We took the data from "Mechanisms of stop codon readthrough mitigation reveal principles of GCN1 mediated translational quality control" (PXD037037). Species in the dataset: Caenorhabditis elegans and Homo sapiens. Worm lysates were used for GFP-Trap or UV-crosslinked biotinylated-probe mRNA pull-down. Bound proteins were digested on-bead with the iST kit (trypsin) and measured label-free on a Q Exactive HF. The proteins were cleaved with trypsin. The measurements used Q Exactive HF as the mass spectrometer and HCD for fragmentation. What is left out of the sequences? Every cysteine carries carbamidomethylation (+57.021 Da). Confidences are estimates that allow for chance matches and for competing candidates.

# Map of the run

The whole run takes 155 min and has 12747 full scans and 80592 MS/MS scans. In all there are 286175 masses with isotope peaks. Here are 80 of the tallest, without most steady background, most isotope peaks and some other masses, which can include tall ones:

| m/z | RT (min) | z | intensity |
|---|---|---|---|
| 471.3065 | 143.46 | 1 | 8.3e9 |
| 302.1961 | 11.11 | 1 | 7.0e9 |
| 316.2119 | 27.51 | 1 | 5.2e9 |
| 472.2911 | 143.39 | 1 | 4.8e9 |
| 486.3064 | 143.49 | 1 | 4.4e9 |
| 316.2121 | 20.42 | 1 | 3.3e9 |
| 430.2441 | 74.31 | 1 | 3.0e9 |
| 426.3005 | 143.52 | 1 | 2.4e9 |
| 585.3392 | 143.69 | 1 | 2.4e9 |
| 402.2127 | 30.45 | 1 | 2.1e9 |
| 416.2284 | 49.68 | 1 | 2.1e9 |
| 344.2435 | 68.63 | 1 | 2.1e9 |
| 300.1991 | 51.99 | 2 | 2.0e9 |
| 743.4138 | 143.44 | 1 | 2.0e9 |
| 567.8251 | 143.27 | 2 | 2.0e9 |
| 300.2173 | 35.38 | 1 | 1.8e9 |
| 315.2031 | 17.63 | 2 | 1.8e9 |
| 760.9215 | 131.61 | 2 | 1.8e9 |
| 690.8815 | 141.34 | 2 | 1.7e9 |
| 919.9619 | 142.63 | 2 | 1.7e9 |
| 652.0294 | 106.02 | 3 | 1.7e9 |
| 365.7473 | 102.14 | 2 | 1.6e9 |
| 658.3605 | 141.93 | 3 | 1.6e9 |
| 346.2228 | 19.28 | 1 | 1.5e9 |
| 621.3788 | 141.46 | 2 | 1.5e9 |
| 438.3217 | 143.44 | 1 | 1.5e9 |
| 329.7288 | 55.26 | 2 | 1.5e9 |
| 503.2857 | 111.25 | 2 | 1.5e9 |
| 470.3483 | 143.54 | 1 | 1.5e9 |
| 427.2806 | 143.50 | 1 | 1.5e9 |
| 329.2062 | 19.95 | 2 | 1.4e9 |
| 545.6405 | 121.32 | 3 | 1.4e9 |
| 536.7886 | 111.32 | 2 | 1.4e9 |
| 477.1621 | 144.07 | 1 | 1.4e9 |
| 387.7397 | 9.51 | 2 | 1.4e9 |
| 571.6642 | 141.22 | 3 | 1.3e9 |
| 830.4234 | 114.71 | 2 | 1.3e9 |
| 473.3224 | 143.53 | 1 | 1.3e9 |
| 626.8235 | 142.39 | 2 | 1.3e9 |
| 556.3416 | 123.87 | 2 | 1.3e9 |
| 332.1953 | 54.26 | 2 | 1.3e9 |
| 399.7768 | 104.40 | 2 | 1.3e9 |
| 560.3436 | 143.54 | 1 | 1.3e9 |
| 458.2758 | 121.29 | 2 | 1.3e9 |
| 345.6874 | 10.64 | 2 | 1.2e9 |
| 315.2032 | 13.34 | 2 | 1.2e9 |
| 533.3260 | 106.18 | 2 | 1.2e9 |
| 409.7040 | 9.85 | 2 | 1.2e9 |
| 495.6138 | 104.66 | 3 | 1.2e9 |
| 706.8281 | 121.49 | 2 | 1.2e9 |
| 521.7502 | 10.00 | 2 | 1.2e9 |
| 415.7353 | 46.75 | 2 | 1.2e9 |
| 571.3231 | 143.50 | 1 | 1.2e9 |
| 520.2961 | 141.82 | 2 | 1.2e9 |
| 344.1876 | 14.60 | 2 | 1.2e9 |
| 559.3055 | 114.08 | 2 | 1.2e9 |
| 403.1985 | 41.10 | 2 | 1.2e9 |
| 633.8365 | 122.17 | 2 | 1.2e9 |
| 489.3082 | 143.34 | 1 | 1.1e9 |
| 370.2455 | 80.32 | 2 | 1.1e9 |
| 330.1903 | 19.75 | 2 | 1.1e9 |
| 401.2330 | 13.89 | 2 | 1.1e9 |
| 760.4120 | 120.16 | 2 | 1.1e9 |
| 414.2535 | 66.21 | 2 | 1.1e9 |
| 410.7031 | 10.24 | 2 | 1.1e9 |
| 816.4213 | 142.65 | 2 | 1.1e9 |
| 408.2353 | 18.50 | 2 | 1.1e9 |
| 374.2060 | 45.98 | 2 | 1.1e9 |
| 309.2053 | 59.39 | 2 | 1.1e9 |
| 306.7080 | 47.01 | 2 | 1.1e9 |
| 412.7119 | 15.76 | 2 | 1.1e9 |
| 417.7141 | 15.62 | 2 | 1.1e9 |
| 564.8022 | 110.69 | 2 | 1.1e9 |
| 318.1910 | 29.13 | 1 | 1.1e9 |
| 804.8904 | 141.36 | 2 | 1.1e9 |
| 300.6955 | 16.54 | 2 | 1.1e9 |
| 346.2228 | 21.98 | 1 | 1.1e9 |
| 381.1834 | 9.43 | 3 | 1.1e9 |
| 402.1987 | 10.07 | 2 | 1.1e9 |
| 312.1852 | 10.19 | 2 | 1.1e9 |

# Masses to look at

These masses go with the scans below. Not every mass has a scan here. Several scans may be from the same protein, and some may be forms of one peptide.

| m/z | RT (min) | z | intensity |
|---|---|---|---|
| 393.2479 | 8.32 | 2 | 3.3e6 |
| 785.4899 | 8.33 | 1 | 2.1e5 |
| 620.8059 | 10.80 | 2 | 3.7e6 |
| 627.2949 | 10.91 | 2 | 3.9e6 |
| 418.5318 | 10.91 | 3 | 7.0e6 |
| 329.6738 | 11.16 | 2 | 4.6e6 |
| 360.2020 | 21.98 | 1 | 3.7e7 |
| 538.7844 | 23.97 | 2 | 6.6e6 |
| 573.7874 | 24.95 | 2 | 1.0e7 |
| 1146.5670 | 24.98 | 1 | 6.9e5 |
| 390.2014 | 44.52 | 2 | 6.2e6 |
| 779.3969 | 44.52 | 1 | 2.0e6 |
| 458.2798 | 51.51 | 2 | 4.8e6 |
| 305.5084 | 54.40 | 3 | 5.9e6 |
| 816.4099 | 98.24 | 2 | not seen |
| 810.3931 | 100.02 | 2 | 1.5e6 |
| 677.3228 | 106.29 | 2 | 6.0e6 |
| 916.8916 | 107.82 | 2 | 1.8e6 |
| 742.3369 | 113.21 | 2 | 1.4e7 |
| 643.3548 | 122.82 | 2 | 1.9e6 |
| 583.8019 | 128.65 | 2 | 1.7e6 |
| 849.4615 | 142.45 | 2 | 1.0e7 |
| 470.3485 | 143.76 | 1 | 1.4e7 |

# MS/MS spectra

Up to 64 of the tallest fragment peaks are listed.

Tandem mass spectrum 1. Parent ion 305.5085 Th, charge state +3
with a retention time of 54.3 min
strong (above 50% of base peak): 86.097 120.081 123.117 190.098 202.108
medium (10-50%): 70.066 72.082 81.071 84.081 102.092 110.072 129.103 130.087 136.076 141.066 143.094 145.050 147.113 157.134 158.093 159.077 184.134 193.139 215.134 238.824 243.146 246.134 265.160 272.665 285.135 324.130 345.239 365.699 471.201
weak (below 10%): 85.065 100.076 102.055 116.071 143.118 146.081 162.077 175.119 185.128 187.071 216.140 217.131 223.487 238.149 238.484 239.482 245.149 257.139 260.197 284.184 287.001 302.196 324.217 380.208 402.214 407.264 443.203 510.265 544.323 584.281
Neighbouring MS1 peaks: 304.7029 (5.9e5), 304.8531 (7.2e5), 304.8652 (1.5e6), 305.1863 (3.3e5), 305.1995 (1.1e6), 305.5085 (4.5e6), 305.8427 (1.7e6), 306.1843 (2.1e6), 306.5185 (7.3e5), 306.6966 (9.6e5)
Assignment: ALGEHFLK, 99%
Source protein: KRR1 small subunit processome component (krr-1, O16311)
Annotated peaks: {"imm. L/I": 86.097, "imm. F": 120.081, "a2+": 157.134, "y1+": 147.113, "imm. K-NH3": 84.081, "y1-H2O+": 129.103, "y1-NH3+": 130.087, "imm. H": 110.072, "int. GEH": 324.130, "int. GEHF": 471.201, "y6++": 365.699, "y4++": 272.665, "y4+": 544.323, "y3+": 407.264, "y2+": 260.197, "imm. E": 102.055, "b2+": 185.128}

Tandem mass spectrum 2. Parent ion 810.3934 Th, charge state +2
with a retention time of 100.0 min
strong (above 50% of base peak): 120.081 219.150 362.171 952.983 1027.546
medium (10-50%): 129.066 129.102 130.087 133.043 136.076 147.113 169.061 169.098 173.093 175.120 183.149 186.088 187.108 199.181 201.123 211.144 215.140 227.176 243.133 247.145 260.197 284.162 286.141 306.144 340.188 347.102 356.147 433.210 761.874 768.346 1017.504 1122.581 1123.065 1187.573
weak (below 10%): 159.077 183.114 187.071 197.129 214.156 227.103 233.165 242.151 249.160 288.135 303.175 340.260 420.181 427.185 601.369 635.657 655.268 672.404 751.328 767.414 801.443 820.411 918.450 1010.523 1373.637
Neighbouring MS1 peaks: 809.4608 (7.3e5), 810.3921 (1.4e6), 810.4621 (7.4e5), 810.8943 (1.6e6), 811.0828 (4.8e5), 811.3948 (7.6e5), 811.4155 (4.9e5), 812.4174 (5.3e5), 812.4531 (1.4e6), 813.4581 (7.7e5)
Assignment: FVDACPEEANNLIK, 99%
Source protein: Integrator complex subunit 1 R4 domain-containing protein (CELE_F32H2.10, Q95QH1)
Annotated peaks: {"imm. F": 120.081, "a2+": 219.150, "y9+": 1027.546, "b3+": 362.171, "b2+": 247.145, "y1+": 147.113, "y1-H2O+": 129.102, "imm. C(cam)": 133.043, "int. DAC": 347.102, "y1-NH3+": 130.087, "y2+": 260.197, "b4+": 433.210, "y10+": 1187.573, "int. PEE": 356.147, "int. VDA": 286.141, "y5+": 601.369, "y6+": 672.404, "y12+": 1373.637, "int. PEEA": 427.185, "y9-NH3+": 1010.523, "y7+": 801.443, "int. PEEANN": 655.268}

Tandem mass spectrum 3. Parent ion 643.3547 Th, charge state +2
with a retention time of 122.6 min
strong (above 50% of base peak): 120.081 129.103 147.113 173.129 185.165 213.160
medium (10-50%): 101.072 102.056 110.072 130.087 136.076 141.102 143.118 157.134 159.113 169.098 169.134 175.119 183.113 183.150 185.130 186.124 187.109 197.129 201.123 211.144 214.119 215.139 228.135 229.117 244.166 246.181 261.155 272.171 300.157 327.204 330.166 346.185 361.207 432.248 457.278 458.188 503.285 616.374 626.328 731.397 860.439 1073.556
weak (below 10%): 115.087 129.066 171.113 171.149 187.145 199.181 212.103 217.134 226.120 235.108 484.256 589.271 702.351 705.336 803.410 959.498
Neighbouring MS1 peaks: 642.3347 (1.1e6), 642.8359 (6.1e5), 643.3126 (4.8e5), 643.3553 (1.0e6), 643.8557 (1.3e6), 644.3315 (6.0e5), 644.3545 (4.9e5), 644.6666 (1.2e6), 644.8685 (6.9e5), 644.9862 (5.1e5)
Assignment: VLNVEDIAADVK, 99%
Source protein: CCR4-NOT transcription complex subunit 11 (ntl-11, Q9NA34)
Annotated peaks: {"a2+": 185.165, "y1+": 147.113, "y1-H2O+": 129.103, "b2+": 213.160, "b3+": 327.204, "y2+": 246.181, "y1-NH3+": 130.087, "y8+": 860.439, "y5+": 503.285, "int. DIA": 300.157, "imm. E": 102.056, "y4+": 432.248, "y10+": 1073.556, "y7+": 731.397, "y3+": 361.207, "y6+": 616.374, "int. NVED": 458.188, "y9+": 959.498}

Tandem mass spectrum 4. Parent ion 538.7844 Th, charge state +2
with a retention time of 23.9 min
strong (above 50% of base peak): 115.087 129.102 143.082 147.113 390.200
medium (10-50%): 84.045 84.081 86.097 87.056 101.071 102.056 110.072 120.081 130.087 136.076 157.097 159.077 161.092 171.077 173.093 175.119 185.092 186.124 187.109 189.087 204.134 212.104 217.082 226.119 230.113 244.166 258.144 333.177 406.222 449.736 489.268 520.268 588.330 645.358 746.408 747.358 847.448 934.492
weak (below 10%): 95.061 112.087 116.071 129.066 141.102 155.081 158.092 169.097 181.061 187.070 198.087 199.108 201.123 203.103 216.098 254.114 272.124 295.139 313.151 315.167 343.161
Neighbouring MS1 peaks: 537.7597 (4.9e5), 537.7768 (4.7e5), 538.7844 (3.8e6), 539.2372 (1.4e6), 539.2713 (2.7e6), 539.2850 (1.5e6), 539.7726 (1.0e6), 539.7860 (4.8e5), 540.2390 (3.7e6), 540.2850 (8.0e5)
Assignment: AASTTGVVGEGK, 99%
Source protein: MATH domain-containing protein (pqn-87, G2HK03)
Annotated peaks: {"b2+": 143.082, "a2+": 115.087, "y1-H2O+": 129.102, "y1+": 147.113, "y4+": 390.200, "y2+": 204.134, "y5+": 489.268, "y7+": 645.358, "imm. K-NH3": 84.081, "y8+": 746.408, "y1-NH3+": 130.087, "int. ST": 189.087, "int. TT-H2O": 185.092, "imm. E-H2O": 84.045, "y10+": 934.492, "int. ST-H2O": 171.077, "int. TGV": 258.144, "b3-H2O+": 212.104, "int. ST-CO": 161.092, "y2-NH3+": 187.109, "imm. E": 102.056, "y9+": 847.448, "int. AS": 159.077, "b3+": 230.113, "y6+": 588.330, "y3+": 333.177, "int. GV": 157.097, "y2-H2O+": 186.124, "y3-H2O+": 315.167, "int. VGEG": 343.161, "b4-H2O+": 313.151, "int. TT": 203.103, "int. GE": 187.070}

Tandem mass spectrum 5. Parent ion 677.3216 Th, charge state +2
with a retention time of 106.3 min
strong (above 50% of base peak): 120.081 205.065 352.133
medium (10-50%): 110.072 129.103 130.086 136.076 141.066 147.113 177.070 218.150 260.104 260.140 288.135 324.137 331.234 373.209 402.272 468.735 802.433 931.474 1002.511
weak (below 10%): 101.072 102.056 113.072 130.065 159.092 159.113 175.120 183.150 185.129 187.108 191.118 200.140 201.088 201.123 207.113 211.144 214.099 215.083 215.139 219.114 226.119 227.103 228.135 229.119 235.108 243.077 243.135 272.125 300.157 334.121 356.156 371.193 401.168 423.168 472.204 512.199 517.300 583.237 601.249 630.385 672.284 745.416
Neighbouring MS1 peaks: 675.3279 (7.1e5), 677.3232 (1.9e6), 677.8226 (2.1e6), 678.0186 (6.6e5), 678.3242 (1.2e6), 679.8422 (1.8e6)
Assignment: M[+15.9949]GFAEGDLDALAK, 99%
Source protein: Probable glutathione S-transferase 7 (gst-7, P91253)
Annotated peaks: {"imm. F": 120.081, "b3+": 352.133, "b2+": 205.065, "y1+": 147.113, "b3-CH4SO+": 288.135, "y10+": 1002.511, "y2+": 218.150, "y1-H2O+": 129.103, "y8+": 802.433, "y4+": 402.272, "a2+": 177.070, "y7++": 373.209, "y9+": 931.474, "y1-NH3+": 130.086, "y3+": 331.234, "a3+": 324.137, "b2-CH4SO+": 141.066, "int. LDA": 300.157, "y6+": 630.385, "int. AE": 201.088, "y5+": 517.300, "y2-NH3+": 201.123, "imm. E": 102.056, "y2-H2O+": 200.140, "int. DL": 229.119, "b4+": 423.168, "b3-H2O+": 334.121, "int. FA": 219.114, "int. FA-CO": 191.118, "y7+": 745.416, "int. AL": 185.129, "int. DALA": 371.193, "int. GDLD": 401.168}

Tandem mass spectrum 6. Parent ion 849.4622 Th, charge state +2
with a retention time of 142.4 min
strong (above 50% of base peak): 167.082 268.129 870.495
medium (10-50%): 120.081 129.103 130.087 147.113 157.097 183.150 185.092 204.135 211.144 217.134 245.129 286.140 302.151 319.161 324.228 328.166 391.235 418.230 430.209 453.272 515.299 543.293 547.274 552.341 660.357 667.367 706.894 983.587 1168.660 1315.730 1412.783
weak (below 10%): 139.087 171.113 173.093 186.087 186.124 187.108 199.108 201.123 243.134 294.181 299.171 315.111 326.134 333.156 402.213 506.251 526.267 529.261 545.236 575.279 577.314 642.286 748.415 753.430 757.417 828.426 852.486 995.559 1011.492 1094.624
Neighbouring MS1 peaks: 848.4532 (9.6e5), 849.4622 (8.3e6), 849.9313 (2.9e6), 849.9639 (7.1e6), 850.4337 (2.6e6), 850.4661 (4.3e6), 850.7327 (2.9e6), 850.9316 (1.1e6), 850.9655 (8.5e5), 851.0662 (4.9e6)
Assignment: PSTPFGQLPLLEVDGK, 99%
Source protein: Probable glutathione S-transferase 7 (gst-7, P91253)
Annotated peaks: {"y8+": 870.495, "b3-H2O+": 268.129, "b2-H2O+": 167.082, "y2+": 204.135, "int. PFGQ": 430.209, "int. PF-CO": 217.134, "y3+": 319.161, "y11+": 1168.660, "y13+": 1412.783, "y4+": 418.230, "int. PFGQL": 543.293, "b2+": 185.092, "y9+": 983.587, "int. PLLE": 453.272, "int. PF": 245.129, "y5+": 547.274, "y1+": 147.113, "y1-H2O+": 129.103, "imm. F": 120.081, "b3+": 286.140, "y13++": 706.894, "int. PLLEVD": 667.367, "y6+": 660.357, "int. LP": 211.144, "y12+": 1315.730, "y1-NH3+": 130.087, "int. PFG": 302.151, "int. LPL": 324.228, "a2+": 157.097, "int. PLLEV": 552.341, "int. LP-CO": 183.150, "int. TP": 199.108, "int. FGQ": 333.156, "b8+": 828.426, "int. TP-CO": 171.113, "y8-H2O+": 852.486, "y14-H2O++": 748.415, "int. GQ": 186.087, "y2-H2O+": 186.124, "int. LE": 243.134, "y5-H2O+": 529.261, "y14++": 757.417, "y2-NH3+": 187.108, "int. GQL": 299.171}

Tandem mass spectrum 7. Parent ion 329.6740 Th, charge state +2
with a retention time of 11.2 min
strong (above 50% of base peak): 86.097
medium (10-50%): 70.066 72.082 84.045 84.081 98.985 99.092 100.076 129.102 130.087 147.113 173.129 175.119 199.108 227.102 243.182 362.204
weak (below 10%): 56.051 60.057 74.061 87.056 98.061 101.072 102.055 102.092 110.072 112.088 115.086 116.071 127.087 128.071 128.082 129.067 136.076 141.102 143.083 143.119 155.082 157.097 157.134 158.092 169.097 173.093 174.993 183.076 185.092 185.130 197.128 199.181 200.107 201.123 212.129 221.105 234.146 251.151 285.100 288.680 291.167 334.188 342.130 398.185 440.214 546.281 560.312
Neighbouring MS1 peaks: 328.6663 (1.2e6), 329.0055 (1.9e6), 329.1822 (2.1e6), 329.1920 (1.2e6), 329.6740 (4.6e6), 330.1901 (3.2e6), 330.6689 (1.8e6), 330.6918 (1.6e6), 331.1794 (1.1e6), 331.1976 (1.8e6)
Assignment: unidentified

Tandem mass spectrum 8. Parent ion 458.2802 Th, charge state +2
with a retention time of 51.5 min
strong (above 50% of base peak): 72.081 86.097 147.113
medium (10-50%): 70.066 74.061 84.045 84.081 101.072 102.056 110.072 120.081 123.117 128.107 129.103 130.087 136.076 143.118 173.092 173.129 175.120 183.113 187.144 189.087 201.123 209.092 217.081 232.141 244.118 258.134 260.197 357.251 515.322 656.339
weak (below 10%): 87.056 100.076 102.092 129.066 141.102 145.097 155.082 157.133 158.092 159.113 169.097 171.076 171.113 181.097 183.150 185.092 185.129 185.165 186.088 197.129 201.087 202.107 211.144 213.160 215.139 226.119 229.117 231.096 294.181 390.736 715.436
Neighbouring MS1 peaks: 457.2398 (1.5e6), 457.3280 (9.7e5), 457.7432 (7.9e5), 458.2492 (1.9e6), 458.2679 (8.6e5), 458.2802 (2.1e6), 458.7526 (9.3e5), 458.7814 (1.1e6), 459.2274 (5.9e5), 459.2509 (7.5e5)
Assignment: VTTVSAPLK, 95%
Source protein: CHCH domain-containing protein (cox-19, Q95ZT5)
Annotated peaks: {"imm. L/I": 86.097, "imm. V": 72.081, "y1+": 147.113, "y1-H2O+": 129.103, "imm. K-NH3": 84.081, "imm. P": 70.066, "y1-NH3+": 130.087, "a2+": 173.129, "b2+": 201.123, "y3+": 357.251, "y2+": 260.197, "imm. T": 74.061, "b2-H2O+": 183.113, "y5+": 515.322, "int. PL-CO": 183.150, "y7+": 715.436, "int. AP": 169.097, "int. PL": 211.144, "int. AP-CO": 141.102}

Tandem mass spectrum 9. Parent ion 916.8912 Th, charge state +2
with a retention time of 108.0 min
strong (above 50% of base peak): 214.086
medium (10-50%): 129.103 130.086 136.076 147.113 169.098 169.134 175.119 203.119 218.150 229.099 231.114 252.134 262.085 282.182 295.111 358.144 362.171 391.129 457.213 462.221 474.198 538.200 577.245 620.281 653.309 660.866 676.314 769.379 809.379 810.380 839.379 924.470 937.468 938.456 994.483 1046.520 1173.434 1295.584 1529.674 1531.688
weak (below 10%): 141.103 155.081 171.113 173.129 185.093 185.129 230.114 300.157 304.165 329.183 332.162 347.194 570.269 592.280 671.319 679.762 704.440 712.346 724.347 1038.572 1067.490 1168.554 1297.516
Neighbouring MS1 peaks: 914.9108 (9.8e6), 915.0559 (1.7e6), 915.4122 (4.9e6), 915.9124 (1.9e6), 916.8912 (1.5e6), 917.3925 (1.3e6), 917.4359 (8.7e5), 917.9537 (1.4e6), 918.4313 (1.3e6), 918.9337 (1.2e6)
Assignment: FM[+15.9949]QDPMEVYVDDEAK, 99%
Source protein: Spliceosome RNA helicase DDX39B homolog (hel-1, Q18212)
Annotated peaks: {"y11+": 1295.584, "b2+": 295.111, "y1-H2O+": 129.103, "y7+": 839.379, "y1+": 147.113, "y2+": 218.150, "y6+": 676.314, "int. PME": 358.144, "y8+": 938.456, "b4-CH4SO+": 474.198, "imm. Y": 136.076, "b4+": 538.200, "y1-NH3+": 130.086, "int. M[+15.9949]QD": 391.129, "y5+": 577.245, "y4+": 462.221, "b2-CH4SO+": 231.114, "int. PMEV": 457.213, "y9+": 1067.490, "y3-H2O+": 329.183, "y3+": 347.194}

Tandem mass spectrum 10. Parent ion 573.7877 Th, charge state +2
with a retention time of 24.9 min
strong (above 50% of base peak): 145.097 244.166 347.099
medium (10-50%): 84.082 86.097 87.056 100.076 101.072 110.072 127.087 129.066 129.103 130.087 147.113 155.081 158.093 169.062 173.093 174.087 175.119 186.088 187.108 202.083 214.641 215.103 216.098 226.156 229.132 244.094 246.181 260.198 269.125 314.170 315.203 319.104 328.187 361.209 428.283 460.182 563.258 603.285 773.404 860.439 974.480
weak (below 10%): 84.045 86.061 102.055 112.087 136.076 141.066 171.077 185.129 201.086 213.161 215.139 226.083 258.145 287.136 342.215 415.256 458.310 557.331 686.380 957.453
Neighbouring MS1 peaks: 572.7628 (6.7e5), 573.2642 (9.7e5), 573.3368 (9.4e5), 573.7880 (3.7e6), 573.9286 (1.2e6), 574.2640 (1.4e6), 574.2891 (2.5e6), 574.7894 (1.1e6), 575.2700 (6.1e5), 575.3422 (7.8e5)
Assignment: ATNSSEEIAPK, 99%
Source protein: Large ribosomal subunit protein mL64 (CELE_K07A1.10, P90915)
Annotated peaks: {"y2+": 244.166, "a2+": 145.097, "y1+": 147.113, "y3+": 315.203, "b2+": 173.093, "imm. L/I": 86.097, "y1-H2O+": 129.103, "imm. N": 87.056, "y8+": 860.439, "imm. K-NH3": 84.082, "y7+": 773.404, "y9+": 974.480, "y1-NH3+": 130.087, "b2-H2O+": 155.081, "int. EIA": 314.170, "b3-H2O+": 269.125, "y4+": 428.283, "y2-H2O+": 226.156, "y6+": 686.380, "imm. E": 102.055, "b3+": 287.136, "imm. E-H2O": 84.045, "y5+": 557.331, "y9-NH3+": 957.453}

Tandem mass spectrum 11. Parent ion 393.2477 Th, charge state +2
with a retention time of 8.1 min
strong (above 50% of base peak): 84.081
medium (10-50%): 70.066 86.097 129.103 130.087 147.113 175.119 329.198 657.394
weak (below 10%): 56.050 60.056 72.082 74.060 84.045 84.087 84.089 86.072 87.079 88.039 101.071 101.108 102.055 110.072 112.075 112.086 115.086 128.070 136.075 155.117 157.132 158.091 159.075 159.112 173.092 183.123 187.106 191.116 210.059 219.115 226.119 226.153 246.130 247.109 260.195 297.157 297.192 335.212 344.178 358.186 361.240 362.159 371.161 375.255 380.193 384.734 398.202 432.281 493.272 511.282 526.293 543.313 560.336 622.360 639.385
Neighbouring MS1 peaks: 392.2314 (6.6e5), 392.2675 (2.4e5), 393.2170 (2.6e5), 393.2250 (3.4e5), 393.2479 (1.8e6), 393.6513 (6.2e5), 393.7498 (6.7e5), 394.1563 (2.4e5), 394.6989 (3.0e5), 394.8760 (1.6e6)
Assignment: KPQATLK, 99%
Source protein: Putative ATP synthase subunit epsilon, mitochondrial (R05D3.6, P34539)
Annotated peaks: {"imm. K-NH3": 84.081, "y1-H2O+": 129.103, "y1+": 147.113, "imm. L/I": 86.097, "y1-NH3+": 130.087, "y6+": 657.394, "y6++": 329.198, "imm. P": 70.066, "int. PQAT": 398.202, "a1+": 101.108, "b6+": 639.385, "precursor-NH3++": 384.734, "y4+": 432.281, "y5+": 560.336, "b5+": 526.293, "y2+": 260.195, "int. PQATL": 511.282, "imm. Q-NH3": 84.045, "imm. Q": 101.071, "imm. T": 74.060, "y3+": 361.240, "b2+": 226.153, "y5-NH3+": 543.313, "b6-NH3+": 622.360}

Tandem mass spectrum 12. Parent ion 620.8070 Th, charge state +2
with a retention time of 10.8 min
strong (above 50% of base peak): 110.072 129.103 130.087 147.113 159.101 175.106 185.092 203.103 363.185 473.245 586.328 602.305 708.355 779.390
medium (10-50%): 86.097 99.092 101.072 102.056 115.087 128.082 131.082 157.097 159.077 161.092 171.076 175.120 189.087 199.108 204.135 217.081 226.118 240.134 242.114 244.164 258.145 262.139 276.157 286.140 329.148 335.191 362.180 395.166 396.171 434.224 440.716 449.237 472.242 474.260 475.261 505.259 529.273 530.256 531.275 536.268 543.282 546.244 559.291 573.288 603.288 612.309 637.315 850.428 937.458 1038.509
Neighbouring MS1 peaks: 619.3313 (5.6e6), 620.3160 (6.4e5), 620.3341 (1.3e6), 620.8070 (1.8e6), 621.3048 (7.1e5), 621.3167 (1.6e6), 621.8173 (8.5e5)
Assignment: TTTSAAATSGSSAK, 99%
Source protein: MATH domain-containing protein (pqn-87, G2HK03)
Annotated peaks: {"y1+": 147.113, "y1-H2O+": 129.103, "y9+": 779.390, "b2-H2O+": 185.092, "y1-NH3+": 130.087, "a2+": 175.106, "y8+": 708.355, "b2+": 203.103, "y7+": 637.315, "y11+": 937.458, "b3-H2O+": 286.140, "y12+": 1038.509, "y6+": 536.268, "y10+": 850.428, "a3+": 276.157, "y5+": 449.237}

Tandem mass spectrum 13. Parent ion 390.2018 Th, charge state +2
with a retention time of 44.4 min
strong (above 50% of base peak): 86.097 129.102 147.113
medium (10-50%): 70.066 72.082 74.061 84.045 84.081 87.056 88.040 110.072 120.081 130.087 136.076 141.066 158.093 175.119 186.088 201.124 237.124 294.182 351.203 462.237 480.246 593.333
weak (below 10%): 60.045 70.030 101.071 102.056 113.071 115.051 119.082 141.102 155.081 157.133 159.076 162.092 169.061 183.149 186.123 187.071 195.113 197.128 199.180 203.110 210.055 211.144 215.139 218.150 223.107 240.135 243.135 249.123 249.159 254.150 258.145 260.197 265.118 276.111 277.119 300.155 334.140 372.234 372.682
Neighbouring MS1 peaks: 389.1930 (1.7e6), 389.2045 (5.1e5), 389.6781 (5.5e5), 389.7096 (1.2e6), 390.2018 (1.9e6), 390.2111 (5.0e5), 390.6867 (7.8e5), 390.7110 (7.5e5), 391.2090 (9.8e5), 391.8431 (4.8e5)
Assignment: DALEGFK, 95%
Source protein: MATH domain-containing protein (pqn-87, G2HK03)
Annotated peaks: {"imm. L/I": 86.097, "y1+": 147.113, "y1-H2O+": 129.102, "imm. K-NH3": 84.081, "y1-NH3+": 130.087, "imm. F": 120.081, "y3+": 351.203, "a1+": 88.040, "y4+": 480.246, "y4-H2O+": 462.237, "imm. E-H2O": 84.045, "y5+": 593.333, "y2+": 294.182, "b2-H2O+": 169.061, "imm. E": 102.056, "a2+": 159.076, "b3+": 300.155, "int. EGF": 334.140, "b2+": 187.071}

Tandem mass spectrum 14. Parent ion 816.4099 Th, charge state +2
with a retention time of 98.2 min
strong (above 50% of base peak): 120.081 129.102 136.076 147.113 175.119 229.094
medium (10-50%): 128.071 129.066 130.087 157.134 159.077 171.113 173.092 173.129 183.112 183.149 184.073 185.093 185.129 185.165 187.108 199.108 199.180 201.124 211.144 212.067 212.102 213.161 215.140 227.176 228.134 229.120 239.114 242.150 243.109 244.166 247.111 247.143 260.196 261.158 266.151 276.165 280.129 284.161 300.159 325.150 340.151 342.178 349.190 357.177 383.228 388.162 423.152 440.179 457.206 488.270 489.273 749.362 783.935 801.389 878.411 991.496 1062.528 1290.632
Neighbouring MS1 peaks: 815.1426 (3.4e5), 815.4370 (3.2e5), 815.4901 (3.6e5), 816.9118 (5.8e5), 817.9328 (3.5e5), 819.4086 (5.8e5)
Assignment: NNIDLALEANQSAMK, 99%
Source protein: MATH domain-containing protein (pqn-87, G2HK03)
Annotated peaks: {"b2+": 229.094, "y1+": 147.113, "y1-H2O+": 129.102, "y1-NH3+": 130.087, "b3+": 342.178, "y10+": 1062.528, "y8+": 878.411, "y7+": 749.362, "b2-NH3+": 212.067, "b4+": 457.206, "y12+": 1290.632, "y9+": 991.496, "b3-NH3+": 325.150, "y3+": 349.190, "b4-NH3+": 440.179}

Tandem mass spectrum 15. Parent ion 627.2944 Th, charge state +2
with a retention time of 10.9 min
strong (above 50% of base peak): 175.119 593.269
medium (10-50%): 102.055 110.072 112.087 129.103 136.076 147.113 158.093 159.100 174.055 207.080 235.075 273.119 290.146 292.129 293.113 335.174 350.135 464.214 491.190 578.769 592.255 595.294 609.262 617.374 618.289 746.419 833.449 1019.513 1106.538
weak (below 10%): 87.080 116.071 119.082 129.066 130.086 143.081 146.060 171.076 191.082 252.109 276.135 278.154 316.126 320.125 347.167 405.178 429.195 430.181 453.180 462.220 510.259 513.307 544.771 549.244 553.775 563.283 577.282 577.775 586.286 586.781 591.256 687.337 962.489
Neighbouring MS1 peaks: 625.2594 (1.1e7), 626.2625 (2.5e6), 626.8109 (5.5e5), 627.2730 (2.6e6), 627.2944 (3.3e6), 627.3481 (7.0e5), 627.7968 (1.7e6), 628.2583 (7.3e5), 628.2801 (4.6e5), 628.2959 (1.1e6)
Assignment: M[+15.9949]SGESESNLRK, 99%
Source protein: Transitional endoplasmic reticulum ATPase homolog 2 (cdc-48.2, P54812) (or a close relative)
Annotated peaks: {"b2+": 235.075, "y7+": 833.449, "y1+": 147.113, "y1-H2O+": 129.103, "y9+": 1019.513, "a2+": 207.080, "y5+": 617.374, "precursor-CH4SO++": 595.294, "imm. R-NH3": 112.087, "y6+": 746.419, "precursor-H2O++": 618.289, "y10+": 1106.538, "imm. E": 102.055, "y1-NH3+": 130.086, "b2-CH4SO+": 171.076, "y8+": 962.489, "y9++": 510.259, "y10-H2O++": 544.771, "y10++": 553.775}

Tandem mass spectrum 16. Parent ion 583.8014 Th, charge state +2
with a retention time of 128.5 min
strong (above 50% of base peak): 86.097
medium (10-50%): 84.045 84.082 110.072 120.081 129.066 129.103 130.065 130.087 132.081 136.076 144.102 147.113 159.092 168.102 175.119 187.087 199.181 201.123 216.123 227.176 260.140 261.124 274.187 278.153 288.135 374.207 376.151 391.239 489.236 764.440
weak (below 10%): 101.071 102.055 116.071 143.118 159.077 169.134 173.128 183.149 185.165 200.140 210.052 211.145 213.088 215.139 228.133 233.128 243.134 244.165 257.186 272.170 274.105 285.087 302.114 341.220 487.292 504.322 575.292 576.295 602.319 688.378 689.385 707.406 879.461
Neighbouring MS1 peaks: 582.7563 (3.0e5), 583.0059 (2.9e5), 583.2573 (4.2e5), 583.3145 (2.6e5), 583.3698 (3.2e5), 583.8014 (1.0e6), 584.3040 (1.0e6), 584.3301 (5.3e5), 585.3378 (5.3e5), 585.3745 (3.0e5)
Assignment: TWDPYIIMK, 99%
Source protein: KRR1 small subunit processome component (krr-1, O16311)
Annotated peaks: {"imm. L/I": 86.097, "a2+": 260.140, "imm. Y": 136.076, "y3-NH3+": 374.207, "int. DPY": 376.151, "y1+": 147.113, "int. II-CO": 199.181, "y2-NH3+": 261.124, "y1-H2O+": 129.103, "b2+": 288.135, "imm. W": 159.092, "y6+": 764.440, "int. DPYI": 489.236, "imm. K-NH3": 84.082, "y3+": 391.239, "int. II": 227.176, "y1-NH3+": 130.087, "y2+": 278.153, "y4-NH3+": 487.292, "int. WD": 302.114, "y7+": 879.461, "precursor-NH3++": 575.292, "y4+": 504.322, "int. DP": 213.088}

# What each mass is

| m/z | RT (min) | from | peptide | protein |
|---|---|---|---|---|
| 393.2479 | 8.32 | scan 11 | KPQATLK | R05D3.6 |
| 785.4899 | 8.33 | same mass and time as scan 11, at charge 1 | KPQATLK | R05D3.6 |
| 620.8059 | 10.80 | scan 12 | TTTSAAATSGSSAK | pqn-87 |
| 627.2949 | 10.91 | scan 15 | M[+15.9949]SGESESNLRK | cdc-48.2 (or a close relative) |
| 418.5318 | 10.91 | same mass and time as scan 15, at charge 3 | M[+15.9949]SGESESNLRK | cdc-48.2 (or a close relative) |
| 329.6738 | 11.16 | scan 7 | unassigned | - |
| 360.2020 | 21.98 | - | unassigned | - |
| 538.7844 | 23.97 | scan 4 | AASTTGVVGEGK | pqn-87 |
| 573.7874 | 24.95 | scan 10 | ATNSSEEIAPK | Large ribosomal subunit protein mL64 (P90915) |
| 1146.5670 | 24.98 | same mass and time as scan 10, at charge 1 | ATNSSEEIAPK | Large ribosomal subunit protein mL64 (P90915) |
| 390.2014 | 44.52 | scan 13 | DALEGFK | pqn-87 |
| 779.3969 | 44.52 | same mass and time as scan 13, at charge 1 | DALEGFK | pqn-87 |
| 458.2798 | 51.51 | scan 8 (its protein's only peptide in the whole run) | VTTVSAPLK | cox-19 (rests on one peptide) |
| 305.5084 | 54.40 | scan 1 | ALGEHFLK | krr-1 |
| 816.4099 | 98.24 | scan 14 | NNIDLALEANQSAMK | pqn-87 |
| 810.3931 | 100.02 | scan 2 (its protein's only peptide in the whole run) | FVDACPEEANNLIK | Integrator complex subunit 1 R4 domain-containing protein (Q95QH1) (rests on one peptide) |
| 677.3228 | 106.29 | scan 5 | M[+15.9949]GFAEGDLDALAK | gst-7 |
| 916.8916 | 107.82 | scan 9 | FM[+15.9949]QDPMEVYVDDEAK | hel-1 |
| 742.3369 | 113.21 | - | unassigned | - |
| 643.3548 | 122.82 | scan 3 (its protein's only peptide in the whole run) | VLNVEDIAADVK | ntl-11 (rests on one peptide) |
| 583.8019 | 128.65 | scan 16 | TWDPYIIMK | krr-1 |
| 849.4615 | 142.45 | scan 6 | PSTPFGQLPLLEVDGK | gst-7 |
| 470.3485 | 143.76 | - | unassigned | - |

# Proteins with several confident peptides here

- Scans 1 and 16: 2 peptides of KRR1 small subunit processome component (krr-1, O16311). These scans cover residues 87-94 and 112-120 of its 370 residues.
- Scans 4, 12, 13 and 14: 4 peptides of MATH domain-containing protein (pqn-87, G2HK03). These scans cover residues 132-143, 336-350, 791-804 and 860-866 of its 1485 residues.
- Scans 5 and 6: 2 peptides of Probable glutathione S-transferase 7 (gst-7, P91253). These scans cover residues 44-59 and 110-122 of its 206 residues.